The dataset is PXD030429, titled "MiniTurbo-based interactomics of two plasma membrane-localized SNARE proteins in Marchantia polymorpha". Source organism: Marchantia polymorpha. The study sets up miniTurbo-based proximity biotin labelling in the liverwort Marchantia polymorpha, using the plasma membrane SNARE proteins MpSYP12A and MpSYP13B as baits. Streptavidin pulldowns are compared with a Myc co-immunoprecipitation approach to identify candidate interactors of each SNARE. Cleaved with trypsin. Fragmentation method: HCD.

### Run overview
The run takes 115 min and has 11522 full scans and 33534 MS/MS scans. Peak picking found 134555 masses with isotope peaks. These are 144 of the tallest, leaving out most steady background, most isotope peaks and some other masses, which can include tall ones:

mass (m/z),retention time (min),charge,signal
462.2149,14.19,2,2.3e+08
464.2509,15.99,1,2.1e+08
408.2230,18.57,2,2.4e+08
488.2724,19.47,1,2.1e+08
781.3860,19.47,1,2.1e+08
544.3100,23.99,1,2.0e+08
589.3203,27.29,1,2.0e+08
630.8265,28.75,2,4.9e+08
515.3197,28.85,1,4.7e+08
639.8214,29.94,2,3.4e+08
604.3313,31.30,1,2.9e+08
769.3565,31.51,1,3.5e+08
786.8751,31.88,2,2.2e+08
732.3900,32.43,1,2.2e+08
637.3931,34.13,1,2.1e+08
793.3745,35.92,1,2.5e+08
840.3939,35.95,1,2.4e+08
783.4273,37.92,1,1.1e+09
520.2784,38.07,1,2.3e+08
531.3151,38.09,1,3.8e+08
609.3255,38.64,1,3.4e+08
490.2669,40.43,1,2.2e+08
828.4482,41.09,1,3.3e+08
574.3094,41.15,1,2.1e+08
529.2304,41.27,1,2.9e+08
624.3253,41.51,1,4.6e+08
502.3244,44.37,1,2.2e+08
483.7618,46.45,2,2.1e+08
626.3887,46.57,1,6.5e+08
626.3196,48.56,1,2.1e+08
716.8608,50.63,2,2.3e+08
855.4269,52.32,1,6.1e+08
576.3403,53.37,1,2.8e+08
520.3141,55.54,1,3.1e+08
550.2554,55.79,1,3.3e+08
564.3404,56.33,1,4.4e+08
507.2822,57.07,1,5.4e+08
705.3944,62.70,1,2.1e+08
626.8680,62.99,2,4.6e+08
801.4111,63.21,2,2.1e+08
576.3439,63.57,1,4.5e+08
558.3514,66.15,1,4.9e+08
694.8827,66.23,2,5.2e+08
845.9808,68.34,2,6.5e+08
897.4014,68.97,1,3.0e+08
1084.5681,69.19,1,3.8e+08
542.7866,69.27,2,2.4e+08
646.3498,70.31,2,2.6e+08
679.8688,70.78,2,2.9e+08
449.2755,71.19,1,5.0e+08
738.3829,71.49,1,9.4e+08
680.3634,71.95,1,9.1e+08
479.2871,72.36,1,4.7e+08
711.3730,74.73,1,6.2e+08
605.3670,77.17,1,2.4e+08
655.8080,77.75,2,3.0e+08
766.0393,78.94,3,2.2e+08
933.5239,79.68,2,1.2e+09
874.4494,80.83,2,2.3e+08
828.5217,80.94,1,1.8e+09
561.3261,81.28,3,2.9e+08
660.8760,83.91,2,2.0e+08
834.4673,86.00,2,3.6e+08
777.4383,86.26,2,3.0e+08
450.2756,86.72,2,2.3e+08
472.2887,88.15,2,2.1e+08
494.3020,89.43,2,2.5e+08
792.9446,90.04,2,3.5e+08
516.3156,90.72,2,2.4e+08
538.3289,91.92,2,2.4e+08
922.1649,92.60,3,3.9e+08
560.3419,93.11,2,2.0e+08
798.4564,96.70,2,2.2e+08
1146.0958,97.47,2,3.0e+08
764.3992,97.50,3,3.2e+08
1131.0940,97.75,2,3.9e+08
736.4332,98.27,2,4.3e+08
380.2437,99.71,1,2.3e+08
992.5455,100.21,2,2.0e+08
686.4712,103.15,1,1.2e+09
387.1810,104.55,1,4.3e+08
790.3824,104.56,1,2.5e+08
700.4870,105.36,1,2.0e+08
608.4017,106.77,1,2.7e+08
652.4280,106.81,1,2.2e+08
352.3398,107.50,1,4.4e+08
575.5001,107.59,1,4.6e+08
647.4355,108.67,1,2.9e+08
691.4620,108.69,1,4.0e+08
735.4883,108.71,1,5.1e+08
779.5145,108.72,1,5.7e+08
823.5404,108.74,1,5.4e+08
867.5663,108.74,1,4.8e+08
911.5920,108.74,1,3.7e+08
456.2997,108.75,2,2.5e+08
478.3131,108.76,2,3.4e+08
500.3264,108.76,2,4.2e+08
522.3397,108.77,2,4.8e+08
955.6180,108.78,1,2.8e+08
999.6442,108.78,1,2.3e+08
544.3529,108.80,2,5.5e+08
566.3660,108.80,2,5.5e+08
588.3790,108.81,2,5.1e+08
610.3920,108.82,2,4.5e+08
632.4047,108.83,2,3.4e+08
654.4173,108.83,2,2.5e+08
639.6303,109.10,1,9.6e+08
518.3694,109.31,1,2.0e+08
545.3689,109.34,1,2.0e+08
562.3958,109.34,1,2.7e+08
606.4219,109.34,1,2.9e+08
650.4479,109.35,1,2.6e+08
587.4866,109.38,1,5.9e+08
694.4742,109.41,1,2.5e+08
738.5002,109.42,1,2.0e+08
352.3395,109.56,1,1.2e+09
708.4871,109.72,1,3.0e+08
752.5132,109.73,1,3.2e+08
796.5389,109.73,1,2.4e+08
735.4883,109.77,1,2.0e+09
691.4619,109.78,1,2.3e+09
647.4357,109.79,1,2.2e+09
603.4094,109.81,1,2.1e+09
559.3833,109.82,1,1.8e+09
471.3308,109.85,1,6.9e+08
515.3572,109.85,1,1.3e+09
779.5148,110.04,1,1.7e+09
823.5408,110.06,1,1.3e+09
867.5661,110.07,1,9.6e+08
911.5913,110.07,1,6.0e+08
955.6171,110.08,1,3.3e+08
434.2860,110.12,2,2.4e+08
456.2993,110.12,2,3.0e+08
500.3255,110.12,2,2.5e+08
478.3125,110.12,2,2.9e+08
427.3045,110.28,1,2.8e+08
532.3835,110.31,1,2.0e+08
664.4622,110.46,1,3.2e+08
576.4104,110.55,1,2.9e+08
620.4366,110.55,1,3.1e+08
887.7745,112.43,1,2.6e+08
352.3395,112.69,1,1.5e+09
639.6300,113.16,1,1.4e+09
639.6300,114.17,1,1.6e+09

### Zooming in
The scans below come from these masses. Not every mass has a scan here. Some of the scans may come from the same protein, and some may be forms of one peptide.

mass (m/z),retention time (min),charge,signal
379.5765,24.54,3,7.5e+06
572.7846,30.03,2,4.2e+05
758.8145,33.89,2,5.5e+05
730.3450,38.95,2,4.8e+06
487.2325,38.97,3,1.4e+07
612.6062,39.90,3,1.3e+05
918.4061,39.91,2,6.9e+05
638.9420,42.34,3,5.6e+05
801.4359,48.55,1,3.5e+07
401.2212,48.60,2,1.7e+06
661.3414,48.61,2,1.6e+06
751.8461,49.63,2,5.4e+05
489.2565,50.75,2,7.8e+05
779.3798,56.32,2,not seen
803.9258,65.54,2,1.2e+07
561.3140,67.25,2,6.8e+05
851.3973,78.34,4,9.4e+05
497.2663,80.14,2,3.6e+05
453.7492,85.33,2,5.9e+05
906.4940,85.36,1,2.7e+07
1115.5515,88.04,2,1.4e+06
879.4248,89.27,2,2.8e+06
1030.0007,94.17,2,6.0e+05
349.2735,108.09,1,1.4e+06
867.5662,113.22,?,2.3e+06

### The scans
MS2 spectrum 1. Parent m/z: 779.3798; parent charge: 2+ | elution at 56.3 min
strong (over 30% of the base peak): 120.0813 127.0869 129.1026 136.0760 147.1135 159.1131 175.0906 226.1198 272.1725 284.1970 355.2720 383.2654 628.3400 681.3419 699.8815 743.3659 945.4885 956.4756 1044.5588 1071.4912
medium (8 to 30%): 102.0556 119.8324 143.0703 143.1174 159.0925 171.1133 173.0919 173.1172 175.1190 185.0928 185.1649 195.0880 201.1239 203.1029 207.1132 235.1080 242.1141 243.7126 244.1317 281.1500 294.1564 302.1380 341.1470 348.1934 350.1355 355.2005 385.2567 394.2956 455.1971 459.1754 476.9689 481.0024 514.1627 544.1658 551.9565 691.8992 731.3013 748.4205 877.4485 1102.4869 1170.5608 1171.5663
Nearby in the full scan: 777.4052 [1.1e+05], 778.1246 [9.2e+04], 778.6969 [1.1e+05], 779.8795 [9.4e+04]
Peak identities: {"y1": 175.12, "y2": 272.17, "y3": 385.26, "y5": 628.34, "y6": 743.37, "y8": 956.48, "y9": 1071.49, "y10": 1170.56, "b3": 244.13, "b3-H2O": 226.12, "imm(E)": 102.06, "y10 iso1": 1171.57}
Rank 1: GSVGSVDNVDNELPR (prob. 0.99)

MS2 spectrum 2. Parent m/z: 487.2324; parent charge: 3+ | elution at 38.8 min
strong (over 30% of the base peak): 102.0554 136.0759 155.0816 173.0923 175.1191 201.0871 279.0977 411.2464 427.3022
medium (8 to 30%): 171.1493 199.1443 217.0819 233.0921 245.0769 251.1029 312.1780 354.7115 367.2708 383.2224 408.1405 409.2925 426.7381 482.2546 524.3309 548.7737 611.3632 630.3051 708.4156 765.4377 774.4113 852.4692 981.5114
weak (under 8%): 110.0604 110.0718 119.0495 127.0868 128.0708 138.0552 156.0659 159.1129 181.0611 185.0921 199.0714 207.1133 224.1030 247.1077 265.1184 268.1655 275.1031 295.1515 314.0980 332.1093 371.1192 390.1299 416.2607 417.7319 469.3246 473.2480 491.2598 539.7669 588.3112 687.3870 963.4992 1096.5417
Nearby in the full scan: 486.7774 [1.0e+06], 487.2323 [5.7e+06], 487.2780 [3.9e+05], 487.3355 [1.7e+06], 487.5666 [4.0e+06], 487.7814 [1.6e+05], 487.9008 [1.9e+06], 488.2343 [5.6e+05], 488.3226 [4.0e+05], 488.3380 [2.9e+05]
Peak identities: {"y1": 175.12, "y2": 312.18, "y3": 411.25, "y4": 524.33, "y5": 611.36, "y6": 708.42, "y6^2": 354.71, "y7": 765.44, "y7^2": 383.22, "y8": 852.47, "y8^2": 426.74, "y9": 981.51, "y9^2": 491.26, "y10": 1096.54, "y10^2": 548.77, "y11^2": 630.31, "b2": 201.09, "y2-NH3": 295.15, "y8-H2O^2": 417.73, "y9-H2O": 963.50, "y9-H2O^2": 482.25, "y10-H2O^2": 539.77, "a2": 173.09, "int. GP-CO": 127.09, "int. GP": 155.08, "int. PS": 185.09, "int. ES-H2O": 199.07, "int. ES": 217.08, "int. DE": 245.08, "int. YD-CO": 251.10, "int. YD": 279.10, "int. DES-H2O": 314.10, "int. DES": 332.11, "int. EYD-H2O": 390.13, "int. EYD": 408.14, "imm(E)": 102.06, "imm(H)": 110.07, "imm(Y)": 136.08}
Rank 1: AEYDESGPSIVHR (prob. 0.99)

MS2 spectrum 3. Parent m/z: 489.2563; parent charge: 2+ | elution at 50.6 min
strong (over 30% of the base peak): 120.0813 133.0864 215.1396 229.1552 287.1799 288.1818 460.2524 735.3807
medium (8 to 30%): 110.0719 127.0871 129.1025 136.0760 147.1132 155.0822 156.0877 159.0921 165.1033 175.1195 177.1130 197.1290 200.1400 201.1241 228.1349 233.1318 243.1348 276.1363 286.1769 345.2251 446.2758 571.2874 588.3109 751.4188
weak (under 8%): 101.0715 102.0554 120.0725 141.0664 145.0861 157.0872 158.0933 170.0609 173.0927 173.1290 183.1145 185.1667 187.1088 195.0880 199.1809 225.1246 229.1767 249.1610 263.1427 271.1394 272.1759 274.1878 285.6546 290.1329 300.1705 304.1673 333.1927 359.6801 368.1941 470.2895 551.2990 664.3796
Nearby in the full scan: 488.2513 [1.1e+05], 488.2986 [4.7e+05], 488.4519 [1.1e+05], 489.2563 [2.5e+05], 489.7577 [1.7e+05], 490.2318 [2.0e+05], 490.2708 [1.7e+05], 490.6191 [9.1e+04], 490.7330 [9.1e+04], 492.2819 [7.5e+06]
Peak identities: {"y1": 175.12, "y2": 274.19, "y3": 345.23, "y4": 460.25, "y5": 588.31, "y6": 735.38, "y6^2": 368.19, "b2": 243.13, "y1-NH3": 158.09, "y5-NH3": 571.29, "y5-H2O^2": 285.65, "y6-NH3^2": 359.68, "b2-H2O": 225.12, "a1": 102.06, "a2": 215.14, "imm(Q)": 101.07, "imm(F)": 120.08}
Rank 1: ELFQDAVR (prob. 0.99)

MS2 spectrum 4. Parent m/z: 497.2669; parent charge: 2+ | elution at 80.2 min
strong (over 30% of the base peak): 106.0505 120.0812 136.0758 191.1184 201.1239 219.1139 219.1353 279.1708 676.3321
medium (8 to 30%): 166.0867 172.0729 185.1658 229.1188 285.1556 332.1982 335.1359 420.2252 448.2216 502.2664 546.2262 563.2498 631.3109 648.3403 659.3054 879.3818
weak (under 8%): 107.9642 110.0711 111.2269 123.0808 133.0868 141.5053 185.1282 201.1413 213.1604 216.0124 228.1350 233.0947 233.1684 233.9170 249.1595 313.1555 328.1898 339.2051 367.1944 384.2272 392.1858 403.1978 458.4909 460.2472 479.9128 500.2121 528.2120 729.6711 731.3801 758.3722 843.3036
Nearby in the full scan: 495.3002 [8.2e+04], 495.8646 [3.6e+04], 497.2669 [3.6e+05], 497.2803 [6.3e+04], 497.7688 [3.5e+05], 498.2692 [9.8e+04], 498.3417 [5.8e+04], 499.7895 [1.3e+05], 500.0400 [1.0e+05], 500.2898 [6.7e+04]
Peak identities: {"y1": 106.05, "y2": 219.14, "b2": 229.12, "b3": 392.19, "b5": 563.25, "b6": 676.33, "b5-NH3": 546.23, "b6-NH3": 659.31, "b7-NH3": 758.37, "a2": 201.12, "a6": 648.34, "int. GNI": 285.16, "int. YGN": 335.14, "int. GNIV": 384.23, "int. LYGN": 448.22, "imm(Y)": 136.08}
Rank 1: DLYGNIVLS (prob. 0.99)

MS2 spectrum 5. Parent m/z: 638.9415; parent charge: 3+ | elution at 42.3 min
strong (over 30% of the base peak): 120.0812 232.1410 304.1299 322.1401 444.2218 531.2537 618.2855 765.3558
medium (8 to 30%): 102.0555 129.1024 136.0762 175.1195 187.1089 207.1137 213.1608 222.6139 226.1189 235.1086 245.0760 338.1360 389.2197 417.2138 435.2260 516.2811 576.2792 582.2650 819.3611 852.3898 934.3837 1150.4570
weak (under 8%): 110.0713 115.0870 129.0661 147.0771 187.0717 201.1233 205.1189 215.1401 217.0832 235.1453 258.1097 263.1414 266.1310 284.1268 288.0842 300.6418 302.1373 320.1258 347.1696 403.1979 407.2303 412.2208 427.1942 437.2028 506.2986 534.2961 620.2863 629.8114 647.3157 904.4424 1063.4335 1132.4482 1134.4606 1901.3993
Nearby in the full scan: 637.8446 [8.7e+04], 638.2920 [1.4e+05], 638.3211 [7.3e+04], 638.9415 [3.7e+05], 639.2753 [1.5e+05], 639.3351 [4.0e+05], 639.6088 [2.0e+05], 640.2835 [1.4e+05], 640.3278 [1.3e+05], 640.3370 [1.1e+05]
Peak identities: {"y1": 175.12, "y2": 232.14, "y3": 347.17, "y4": 444.22, "y4^2": 222.61, "y5": 531.25, "y5^2": 266.13, "y6": 618.29, "y7": 765.36, "y8": 852.39, "b5": 576.28, "b6": 647.32, "b8": 819.36, "b9": 934.38, "b10": 1063.43, "b11": 1150.46, "y4-NH3": 427.19, "y6-H2O^2": 300.64, "b2-NH3": 226.12, "b11-H2O": 1132.45, "int. AG": 129.07, "int. GE": 187.07, "int. SF-CO": 207.11, "int. ES": 217.08, "int. SF": 235.11, "int. DE": 245.08, "int. GEA": 258.11, "int. GDD": 288.08, "int. SFS-H2O": 304.13, "int. SFS": 322.14, "imm(E)": 102.06, "imm(F)": 120.08}
Rank 1: KNFGEAGDDESFSSPDGR (prob. 0.99)

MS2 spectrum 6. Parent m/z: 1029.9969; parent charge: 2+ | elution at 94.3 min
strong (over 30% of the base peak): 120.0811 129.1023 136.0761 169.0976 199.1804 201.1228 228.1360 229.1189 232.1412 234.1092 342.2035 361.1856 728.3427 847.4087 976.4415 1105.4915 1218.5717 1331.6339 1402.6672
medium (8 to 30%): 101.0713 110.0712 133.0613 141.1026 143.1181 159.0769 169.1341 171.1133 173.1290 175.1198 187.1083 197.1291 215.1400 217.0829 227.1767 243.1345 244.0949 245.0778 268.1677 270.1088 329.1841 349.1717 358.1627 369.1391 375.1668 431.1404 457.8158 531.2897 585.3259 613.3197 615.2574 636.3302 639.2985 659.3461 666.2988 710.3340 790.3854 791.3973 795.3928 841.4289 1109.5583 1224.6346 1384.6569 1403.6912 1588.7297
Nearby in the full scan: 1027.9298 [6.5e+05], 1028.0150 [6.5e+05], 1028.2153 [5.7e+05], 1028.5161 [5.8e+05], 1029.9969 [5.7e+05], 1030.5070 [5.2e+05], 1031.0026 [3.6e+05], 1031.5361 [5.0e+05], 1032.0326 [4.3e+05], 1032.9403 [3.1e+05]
Peak identities: {"y1": 175.12, "y2": 232.14, "y3": 361.19, "y5": 531.29, "y6": 659.35, "y7": 790.39, "y8": 847.41, "y9": 976.44, "y10": 1105.49, "y11": 1218.57, "b2": 227.18, "b3": 342.20, "b7": 728.34, "b8": 841.43, "b6-H2O": 639.30, "b7-H2O": 710.33, "a2": 199.18, "int. LDE": 358.16, "int. DEGE": 431.14, "imm(Q)": 101.07}
Rank 1: LLDEGEALLEEGMQGLEGR (prob. 0.90)

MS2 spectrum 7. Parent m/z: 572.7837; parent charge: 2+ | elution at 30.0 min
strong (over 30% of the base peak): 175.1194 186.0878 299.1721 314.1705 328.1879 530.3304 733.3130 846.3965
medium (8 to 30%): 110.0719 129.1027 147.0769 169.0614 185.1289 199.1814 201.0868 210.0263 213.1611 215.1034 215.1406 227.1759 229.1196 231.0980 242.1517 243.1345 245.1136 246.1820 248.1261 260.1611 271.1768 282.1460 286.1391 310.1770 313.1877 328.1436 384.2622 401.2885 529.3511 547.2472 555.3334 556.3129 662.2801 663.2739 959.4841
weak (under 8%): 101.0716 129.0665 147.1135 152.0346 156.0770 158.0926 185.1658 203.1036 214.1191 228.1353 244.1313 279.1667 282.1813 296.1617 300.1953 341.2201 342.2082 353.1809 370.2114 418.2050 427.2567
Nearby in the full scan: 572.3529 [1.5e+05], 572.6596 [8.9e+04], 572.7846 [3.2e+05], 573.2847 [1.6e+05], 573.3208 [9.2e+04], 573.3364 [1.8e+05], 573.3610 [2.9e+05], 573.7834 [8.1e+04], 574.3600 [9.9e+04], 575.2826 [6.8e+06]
Peak identities: {"y1": 175.12, "y4": 418.21, "y5": 547.25, "y6": 662.28, "y7": 733.31, "y8": 846.40, "y9": 959.48, "b2": 186.09, "b3": 299.17, "b2-NH3": 169.06, "b3-NH3": 282.15, "a2": 158.09, "a3": 271.18, "imm(Q)": 101.07}
Rank 1: GQLIADEGGER (prob. 0.99)

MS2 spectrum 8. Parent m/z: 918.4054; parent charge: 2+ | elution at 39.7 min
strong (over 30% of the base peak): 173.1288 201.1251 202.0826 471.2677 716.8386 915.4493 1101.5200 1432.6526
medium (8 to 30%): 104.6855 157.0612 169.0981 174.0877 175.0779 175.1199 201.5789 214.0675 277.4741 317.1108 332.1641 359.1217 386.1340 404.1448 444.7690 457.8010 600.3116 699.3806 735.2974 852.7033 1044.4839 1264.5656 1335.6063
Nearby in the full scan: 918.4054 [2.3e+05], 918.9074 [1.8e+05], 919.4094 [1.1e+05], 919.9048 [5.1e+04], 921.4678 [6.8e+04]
Peak identities: {"y1": 175.12, "y4": 471.27, "y5": 600.31, "y6": 699.38, "y8": 915.45, "y9": 1044.48, "y10": 1101.52, "y11": 1264.57, "y12": 1335.61, "y13": 1432.65, "y13^2": 716.84, "b2": 202.08, "b3": 317.11, "b4": 404.14, "b7": 735.30, "b4-H2O": 386.13, "a2": 174.09, "int. PA": 169.10}
Rank 1: NSDSPAYGESEVEPAQR (prob. 0.99)

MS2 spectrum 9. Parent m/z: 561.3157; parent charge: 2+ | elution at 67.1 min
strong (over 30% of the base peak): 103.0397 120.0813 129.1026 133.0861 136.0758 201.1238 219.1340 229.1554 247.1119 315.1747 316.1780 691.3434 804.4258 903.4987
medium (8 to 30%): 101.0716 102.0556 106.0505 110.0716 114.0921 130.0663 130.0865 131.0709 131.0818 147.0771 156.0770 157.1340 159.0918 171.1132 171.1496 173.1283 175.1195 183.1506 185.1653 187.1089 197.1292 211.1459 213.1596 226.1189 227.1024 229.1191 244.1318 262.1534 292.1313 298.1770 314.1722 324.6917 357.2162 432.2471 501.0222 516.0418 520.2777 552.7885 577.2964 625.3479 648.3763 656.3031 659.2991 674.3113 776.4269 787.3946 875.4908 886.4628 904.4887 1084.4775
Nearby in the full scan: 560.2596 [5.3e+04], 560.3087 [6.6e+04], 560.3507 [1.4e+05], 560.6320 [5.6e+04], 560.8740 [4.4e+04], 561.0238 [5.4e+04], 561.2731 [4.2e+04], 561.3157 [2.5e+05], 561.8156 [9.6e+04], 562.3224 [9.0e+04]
Against scan 4, the neutral mass is about 128.10 Da heavier. Recurring here: scan 4's y1 and y2. Moved by the same mass: that scan's b2 to 357.22 (b3 here), b3 to 520.28 (b4 here), b5 to 691.34 (b6 here), b6 to 804.43 (b7 here).
Peak identities: {"y1": 106.05, "y2": 219.13, "b2": 244.13, "b3": 357.22, "b4": 520.28, "b5": 577.30, "b6": 691.34, "b7": 804.43, "b8": 903.50, "y2-H2O": 201.12, "b2-H2O": 226.12, "b2-NH3": 227.10, "b6-NH3": 674.31, "b7-NH3": 787.39, "b8-NH3": 886.46, "imm(Y)": 136.08}
Rank 1: KDLYGNIVLS (prob. 0.99)

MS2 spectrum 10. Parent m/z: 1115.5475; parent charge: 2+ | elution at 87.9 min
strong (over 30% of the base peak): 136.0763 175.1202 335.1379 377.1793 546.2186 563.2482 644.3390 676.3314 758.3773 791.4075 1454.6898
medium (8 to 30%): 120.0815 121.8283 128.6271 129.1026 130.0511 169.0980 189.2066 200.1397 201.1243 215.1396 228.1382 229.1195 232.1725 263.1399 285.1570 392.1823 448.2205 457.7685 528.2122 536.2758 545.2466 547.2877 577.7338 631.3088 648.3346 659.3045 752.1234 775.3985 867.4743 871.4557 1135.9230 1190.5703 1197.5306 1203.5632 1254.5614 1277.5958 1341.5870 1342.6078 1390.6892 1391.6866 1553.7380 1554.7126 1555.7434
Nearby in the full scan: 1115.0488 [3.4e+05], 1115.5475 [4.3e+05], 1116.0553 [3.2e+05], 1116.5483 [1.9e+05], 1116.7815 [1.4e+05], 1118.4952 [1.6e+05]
Peak identities: {"y1": 175.12, "y3": 377.18, "y5": 547.29, "y6": 644.34, "y7": 791.41, "y12": 1254.56, "y14": 1454.69, "b2": 229.12, "b3": 392.18, "b5": 563.25, "b6": 676.33, "b7": 775.40, "b5-NH3": 546.22, "b6-NH3": 659.30, "b7-NH3": 758.38, "b8-NH3": 871.46, "a2": 201.12, "a6": 648.33, "int. GNI": 285.16, "int. YGN": 335.14, "int. LYGN": 448.22, "imm(F)": 120.08, "imm(Y)": 136.08}
Rank 1: DLYGNIVLSGGTTM(ox)FPGISDR selected as M+1 (prob. 0.99)

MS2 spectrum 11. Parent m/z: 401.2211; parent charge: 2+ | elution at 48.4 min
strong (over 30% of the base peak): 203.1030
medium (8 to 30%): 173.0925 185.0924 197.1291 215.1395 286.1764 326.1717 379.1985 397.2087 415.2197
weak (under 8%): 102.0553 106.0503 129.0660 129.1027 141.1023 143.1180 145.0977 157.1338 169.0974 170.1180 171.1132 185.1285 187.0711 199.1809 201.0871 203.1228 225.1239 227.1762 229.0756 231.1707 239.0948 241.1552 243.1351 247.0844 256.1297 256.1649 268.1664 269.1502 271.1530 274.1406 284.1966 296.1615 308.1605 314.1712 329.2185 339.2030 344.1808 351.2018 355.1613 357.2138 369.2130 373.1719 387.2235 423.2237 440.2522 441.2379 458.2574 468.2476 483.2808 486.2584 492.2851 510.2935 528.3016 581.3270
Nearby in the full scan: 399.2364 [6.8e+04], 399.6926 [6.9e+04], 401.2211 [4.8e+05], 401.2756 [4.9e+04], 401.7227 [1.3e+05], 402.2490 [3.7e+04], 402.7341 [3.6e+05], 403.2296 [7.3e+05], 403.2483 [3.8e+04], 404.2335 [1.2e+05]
Peak identities: {"y1": 106.05, "y2": 203.10, "y3": 274.14, "y4": 387.22, "y5": 458.26, "b2": 243.14, "b3": 344.18, "b4": 415.22, "b5": 528.30, "y2-H2O": 185.09, "y3-H2O": 256.13, "y4-H2O": 369.21, "y5-H2O": 440.25, "b2-H2O": 225.12, "b3-H2O": 326.17, "b4-H2O": 397.21, "b5-H2O": 510.29, "b6-H2O": 581.33, "a1": 102.06, "a2": 215.14, "int. AP-CO": 141.10, "int. TA-CO": 145.10, "int. AL-CO": 157.13, "int. AP": 169.10, "int. TA": 173.09, "int. AL": 185.13, "int. ALA": 256.16, "int. ITA-H2O": 268.17, "int. ITA": 286.18, "int. TALA": 357.21}
Rank 1: EITALAPS (prob. 0.99)

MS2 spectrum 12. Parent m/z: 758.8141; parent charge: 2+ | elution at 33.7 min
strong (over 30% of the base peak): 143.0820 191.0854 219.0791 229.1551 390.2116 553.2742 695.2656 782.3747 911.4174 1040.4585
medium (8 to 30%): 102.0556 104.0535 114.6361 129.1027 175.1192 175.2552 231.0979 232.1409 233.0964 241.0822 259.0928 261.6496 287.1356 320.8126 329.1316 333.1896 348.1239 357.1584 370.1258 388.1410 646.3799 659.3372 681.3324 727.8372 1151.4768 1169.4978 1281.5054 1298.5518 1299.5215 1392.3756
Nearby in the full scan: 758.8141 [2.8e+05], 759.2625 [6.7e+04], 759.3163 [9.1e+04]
Peak identities: {"y1": 175.12, "y2": 232.14, "y3": 333.19, "y4": 390.21, "y5": 553.27, "y6": 681.33, "y7": 782.37, "y8": 911.42, "y9": 1040.46, "y10": 1169.50, "y11": 1298.55, "b2": 219.08, "b3": 348.12, "y10-H2O": 1151.48, "y11-NH3": 1281.51, "a2": 191.09, "int. ET": 231.10, "int. EE-H2O": 241.08, "int. EE": 259.09, "imm(E)": 102.06, "imm(M)": 104.05}
Rank 1: SMEEEETQYGTGR (prob. 0.99)

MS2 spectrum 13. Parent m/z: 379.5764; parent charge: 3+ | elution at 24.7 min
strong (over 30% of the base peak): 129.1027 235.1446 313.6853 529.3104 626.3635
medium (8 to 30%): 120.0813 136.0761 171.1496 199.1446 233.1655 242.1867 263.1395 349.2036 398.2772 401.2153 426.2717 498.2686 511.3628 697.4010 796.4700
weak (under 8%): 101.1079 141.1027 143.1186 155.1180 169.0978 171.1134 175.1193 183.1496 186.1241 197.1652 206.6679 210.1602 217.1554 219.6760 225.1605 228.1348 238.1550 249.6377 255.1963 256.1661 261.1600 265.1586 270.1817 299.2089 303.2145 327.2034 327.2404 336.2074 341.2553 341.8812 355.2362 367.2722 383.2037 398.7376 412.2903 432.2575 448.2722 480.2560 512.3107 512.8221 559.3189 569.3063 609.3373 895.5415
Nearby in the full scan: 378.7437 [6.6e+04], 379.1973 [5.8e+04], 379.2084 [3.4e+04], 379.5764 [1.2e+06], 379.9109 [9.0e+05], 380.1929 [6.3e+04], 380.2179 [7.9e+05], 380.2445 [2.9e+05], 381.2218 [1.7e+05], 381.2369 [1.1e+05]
Peak identities: {"y2": 303.21, "y3": 432.26, "y4": 529.31, "y4^2": 265.16, "y5": 626.36, "y5^2": 313.69, "y6": 697.40, "y6^2": 349.20, "y7": 796.47, "y7^2": 398.74, "y8": 895.54, "y8^2": 448.27, "y9^3": 341.88, "b2": 242.19, "b3": 341.26, "b5": 511.36, "y1-H2O": 129.10, "y5-NH3": 609.34, "b2-NH3": 225.16, "int. VVA": 270.18, "int. KVV": 327.24, "int. PER": 383.20, "int. KVVA": 398.28, "int. PPER": 480.26, "imm(K)": 101.11}
Rank 1: IKVVAPPERK (prob. 0.99)

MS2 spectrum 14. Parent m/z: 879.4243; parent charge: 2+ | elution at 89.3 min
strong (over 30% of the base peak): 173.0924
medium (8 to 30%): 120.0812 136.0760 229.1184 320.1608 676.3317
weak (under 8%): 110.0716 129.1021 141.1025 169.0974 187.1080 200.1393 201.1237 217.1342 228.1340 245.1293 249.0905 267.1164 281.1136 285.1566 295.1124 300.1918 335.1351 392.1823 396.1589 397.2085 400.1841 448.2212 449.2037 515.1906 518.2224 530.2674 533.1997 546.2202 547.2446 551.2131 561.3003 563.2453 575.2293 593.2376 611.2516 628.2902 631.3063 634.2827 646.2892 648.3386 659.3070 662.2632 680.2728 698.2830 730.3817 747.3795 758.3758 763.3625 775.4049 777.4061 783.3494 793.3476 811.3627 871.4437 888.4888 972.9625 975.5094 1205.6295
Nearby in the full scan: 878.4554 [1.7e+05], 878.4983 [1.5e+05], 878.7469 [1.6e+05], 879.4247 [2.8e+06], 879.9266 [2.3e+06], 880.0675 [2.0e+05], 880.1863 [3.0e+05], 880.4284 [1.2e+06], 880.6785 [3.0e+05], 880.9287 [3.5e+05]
Compared with scan 4, this peptide measures about 764.31 Da heavier. Shared peaks include scan 4's b2, b3, b5 and b6.
Peak identities: {"y2": 173.09, "y3": 320.16, "b2": 229.12, "b3": 392.18, "b4": 449.20, "b5": 563.25, "b6": 676.33, "b7": 775.40, "b8": 888.49, "b9": 975.51, "b5-NH3": 546.22, "b6-NH3": 659.31, "b7-NH3": 758.38, "a2": 201.12, "a6": 648.34, "int. NI-CO": 200.14, "int. FP-CO": 217.13, "int. NI": 228.13, "int. FP": 245.13, "int. TM(ox)": 249.09, "int. M(ox)F-CO": 267.12, "int. GNI": 285.16, "int. M(ox)F": 295.11, "int. VLS": 300.19, "int. YGN": 335.14, "int. TM(ox)F": 396.16, "int. LYGN": 448.22, "imm(F)": 120.08, "imm(Y)": 136.08}
Rank 1: DLYGNIVLSGGTTM(ox)FPG (prob. 0.99)

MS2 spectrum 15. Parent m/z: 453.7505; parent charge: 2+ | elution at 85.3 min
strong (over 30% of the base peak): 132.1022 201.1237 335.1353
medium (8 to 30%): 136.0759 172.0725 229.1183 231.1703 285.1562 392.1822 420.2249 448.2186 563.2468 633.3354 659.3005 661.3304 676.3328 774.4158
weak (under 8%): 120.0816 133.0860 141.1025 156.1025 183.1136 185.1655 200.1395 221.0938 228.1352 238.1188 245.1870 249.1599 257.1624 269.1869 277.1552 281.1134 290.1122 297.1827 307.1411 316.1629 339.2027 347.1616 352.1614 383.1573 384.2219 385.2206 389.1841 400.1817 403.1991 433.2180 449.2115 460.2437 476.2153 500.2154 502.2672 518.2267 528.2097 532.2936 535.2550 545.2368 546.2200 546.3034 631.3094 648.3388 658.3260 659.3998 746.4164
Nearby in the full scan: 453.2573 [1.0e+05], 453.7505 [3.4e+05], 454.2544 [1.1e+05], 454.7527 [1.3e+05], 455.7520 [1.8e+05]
Relative to scan 4, this peptide measures about 87.03 Da lighter. The peaks in common include that scan's b2, b3, b5 and b6. Moved by the same mass: scan 4's y2 to 132.10 (y1 here).
Peak identities: {"y1": 132.10, "y2": 231.17, "b2": 229.12, "b3": 392.18, "b5": 563.25, "b6": 676.33, "b5-H2O": 545.24, "b5-NH3": 546.22, "b6-H2O": 658.33, "b6-NH3": 659.30, "a2": 201.12, "a5": 535.26, "a6": 648.34, "int. GN": 172.07, "int. NI-CO": 200.14, "int. YG": 221.09, "int. NI": 228.14, "int. LY-CO": 249.16, "int. LY": 277.16, "int. GNI": 285.16, "int. YGN": 335.14, "int. GNIV": 384.22, "int. LYGN": 448.22, "imm(Y)": 136.08}
Rank 1: DLYGNIVL (prob. 0.99)

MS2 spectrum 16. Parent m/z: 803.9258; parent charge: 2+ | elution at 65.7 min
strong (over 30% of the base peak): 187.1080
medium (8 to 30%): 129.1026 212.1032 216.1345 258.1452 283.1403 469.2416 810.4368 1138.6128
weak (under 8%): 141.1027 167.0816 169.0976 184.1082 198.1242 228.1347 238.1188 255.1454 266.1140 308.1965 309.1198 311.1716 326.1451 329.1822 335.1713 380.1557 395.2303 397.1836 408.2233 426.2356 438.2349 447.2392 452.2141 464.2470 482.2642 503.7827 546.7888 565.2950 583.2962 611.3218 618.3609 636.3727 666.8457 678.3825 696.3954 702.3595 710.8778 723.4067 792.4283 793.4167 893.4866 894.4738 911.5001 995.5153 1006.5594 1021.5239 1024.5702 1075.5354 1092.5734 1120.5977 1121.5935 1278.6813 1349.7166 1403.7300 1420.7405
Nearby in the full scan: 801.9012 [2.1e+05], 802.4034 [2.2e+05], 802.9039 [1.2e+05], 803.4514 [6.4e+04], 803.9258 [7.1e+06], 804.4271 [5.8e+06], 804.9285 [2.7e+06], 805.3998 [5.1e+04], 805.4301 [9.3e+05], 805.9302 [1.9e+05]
Peak identities: no assignments
Rank 1: no confident match

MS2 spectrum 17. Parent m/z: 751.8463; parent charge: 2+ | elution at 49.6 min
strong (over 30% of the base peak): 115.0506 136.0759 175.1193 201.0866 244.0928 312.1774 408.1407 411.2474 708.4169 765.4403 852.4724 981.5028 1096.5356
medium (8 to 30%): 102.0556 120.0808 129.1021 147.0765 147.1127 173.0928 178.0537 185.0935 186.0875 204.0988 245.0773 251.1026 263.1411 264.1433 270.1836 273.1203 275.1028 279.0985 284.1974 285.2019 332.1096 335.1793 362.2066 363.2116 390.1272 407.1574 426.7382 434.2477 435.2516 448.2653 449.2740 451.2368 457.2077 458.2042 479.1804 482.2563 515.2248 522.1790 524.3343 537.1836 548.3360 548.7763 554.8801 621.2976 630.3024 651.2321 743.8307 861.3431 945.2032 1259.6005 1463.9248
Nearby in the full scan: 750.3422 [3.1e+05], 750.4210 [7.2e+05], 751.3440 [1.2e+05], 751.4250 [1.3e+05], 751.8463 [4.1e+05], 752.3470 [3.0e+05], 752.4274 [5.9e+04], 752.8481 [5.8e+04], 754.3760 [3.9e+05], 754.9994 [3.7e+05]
Relative to scan 2, the neutral mass is about 43.00 Da heavier. Recurring here: that scan's y6, y7, y8, y8^2, y9, y10, y10^2 and y11^2. Shifted by that mass: that scan's b2 to 244.09.
Peak identities: {"y1": 175.12, "y2": 312.18, "y3": 411.25, "y4": 524.33, "y6": 708.42, "y7": 765.44, "y8": 852.47, "y8^2": 426.74, "y9": 981.50, "y10": 1096.54, "y10^2": 548.78, "y11": 1259.60, "y11^2": 630.30, "b1": 115.05, "b2": 244.09, "b3": 407.16, "b4": 522.18, "b5": 651.23, "y9-H2O^2": 482.26, "y11-H2O^2": 621.30, "int. PS": 185.09, "int. DE": 245.08, "int. YD-CO": 251.10, "int. YD": 279.10, "int. DES": 332.11, "int. EYD-H2O": 390.13, "int. EYD": 408.14, "int. EYDE": 537.18, "imm(E)": 102.06, "imm(Y)": 136.08}
Rank 1: (carb)-AEYDESGPSIVHR (prob. 0.90)

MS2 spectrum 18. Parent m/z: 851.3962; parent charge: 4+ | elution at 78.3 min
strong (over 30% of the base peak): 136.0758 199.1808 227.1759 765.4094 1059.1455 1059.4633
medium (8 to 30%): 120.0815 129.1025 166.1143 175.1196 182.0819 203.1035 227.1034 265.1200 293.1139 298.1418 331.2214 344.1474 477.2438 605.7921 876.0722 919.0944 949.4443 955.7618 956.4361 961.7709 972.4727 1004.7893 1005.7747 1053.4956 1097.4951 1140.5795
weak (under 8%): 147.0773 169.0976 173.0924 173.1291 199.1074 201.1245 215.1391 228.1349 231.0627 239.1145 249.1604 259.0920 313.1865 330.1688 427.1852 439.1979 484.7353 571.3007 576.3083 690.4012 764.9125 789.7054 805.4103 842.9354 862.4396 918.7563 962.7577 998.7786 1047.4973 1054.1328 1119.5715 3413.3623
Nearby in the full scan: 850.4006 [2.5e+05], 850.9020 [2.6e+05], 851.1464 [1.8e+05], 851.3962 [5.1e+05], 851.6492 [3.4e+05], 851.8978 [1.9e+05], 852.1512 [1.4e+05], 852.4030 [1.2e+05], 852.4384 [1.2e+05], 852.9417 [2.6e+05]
Peak identities: {"y1": 175.12, "y2": 331.22, "y2^2": 166.11, "y8^2": 484.74, "y9": 1097.50, "y10^2": 605.79, "y20^3": 789.71, "y23^3": 918.76, "y24^3": 961.77, "y25^3": 1004.79, "y26^3": 1059.15, "b2": 227.18, "y6-H2O^2": 330.17, "a2": 199.18, "imm(Y)": 136.08, "y23^3 iso1": 919.09}
Rank 1: IIYEEEEEEILDERNATDLEQYSGSDRR selected as M+1 (prob. 0.55) or IIYEEEEEEILDERN(deam)ATDLEQYSGSDRR (prob. 0.30)
The extra dalton could be deamidation or an isotope peak.

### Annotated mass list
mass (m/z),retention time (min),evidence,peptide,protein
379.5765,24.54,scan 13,IKVVAPPERK,Actin (A0A176WPQ5)
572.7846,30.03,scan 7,GQLIADEGGER,Uncharacterized protein (A0A176WGK5)
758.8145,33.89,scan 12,SMEEEETQYGTGR,Uncharacterized protein (A0A176WGK5)
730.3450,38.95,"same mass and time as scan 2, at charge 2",AEYDESGPSIVHR,Actin (A0A176WPQ5)
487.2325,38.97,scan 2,AEYDESGPSIVHR,Actin (A0A176WPQ5)
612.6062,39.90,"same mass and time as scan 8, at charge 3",NSDSPAYGESEVEPAQR,Uncharacterized protein (A0A176WGK5)
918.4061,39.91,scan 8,NSDSPAYGESEVEPAQR,Uncharacterized protein (A0A176WGK5)
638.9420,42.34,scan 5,KNFGEAGDDESFSSPDGR,Uncharacterized protein (A0A176WGK5)
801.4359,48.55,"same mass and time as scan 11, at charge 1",EITALAPS,Actin (A0A176WPQ5)
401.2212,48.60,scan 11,EITALAPS,Actin (A0A176WPQ5)
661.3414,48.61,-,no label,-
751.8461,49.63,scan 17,(carb)-AEYDESGPSIVHR,Actin (A0A176WPQ5)
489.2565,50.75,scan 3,ELFQDAVR,Uncharacterized protein (A0A176WGK5)
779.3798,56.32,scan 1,GSVGSVDNVDNELPR,Uncharacterized protein (A0A176WGK5)
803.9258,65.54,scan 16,no label,-
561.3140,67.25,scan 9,KDLYGNIVLS,Actin (A0A176WPQ5)
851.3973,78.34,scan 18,IIYEEEEEEILDERNATDLEQYSGSDRR selected as M+1 (uncertain),Uncharacterized protein (A0A176WGK5)
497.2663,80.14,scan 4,DLYGNIVLS,Actin (A0A176WPQ5)
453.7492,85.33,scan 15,DLYGNIVL,Actin (A0A176WPQ5)
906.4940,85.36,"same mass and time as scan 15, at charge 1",DLYGNIVL,Actin (A0A176WPQ5)
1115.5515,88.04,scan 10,DLYGNIVLSGGTTM(ox)FPGISDR selected as M+1,Actin (A0A176WPQ5)
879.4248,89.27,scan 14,DLYGNIVLSGGTTM(ox)FPG,Actin (A0A176WPQ5)
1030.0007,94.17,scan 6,LLDEGEALLEEGMQGLEGR,Uncharacterized protein (A0A176WGK5)
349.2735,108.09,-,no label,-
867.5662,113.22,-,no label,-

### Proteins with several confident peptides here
- Scans 1, 3, 5, 6, 7, 8, 12 and 18: 8 peptides of Uncharacterized protein (AXG93_3017s1310, A0A176WGK5). These scans cover residues 657-671, 762-779, 800-827, 889-901, 928-944, 962-980, 1106-1116 and 1177-1184 of its 1229 residues.
- Scans 2, 4, 9, 10, 11, 13, 14, 15 and 17: 8 peptides of Actin (AXG93_763s1210, A0A176WPQ5). These scans cover residues 293-314, 318-325, 329-338 and 362-374 of its 377 residues.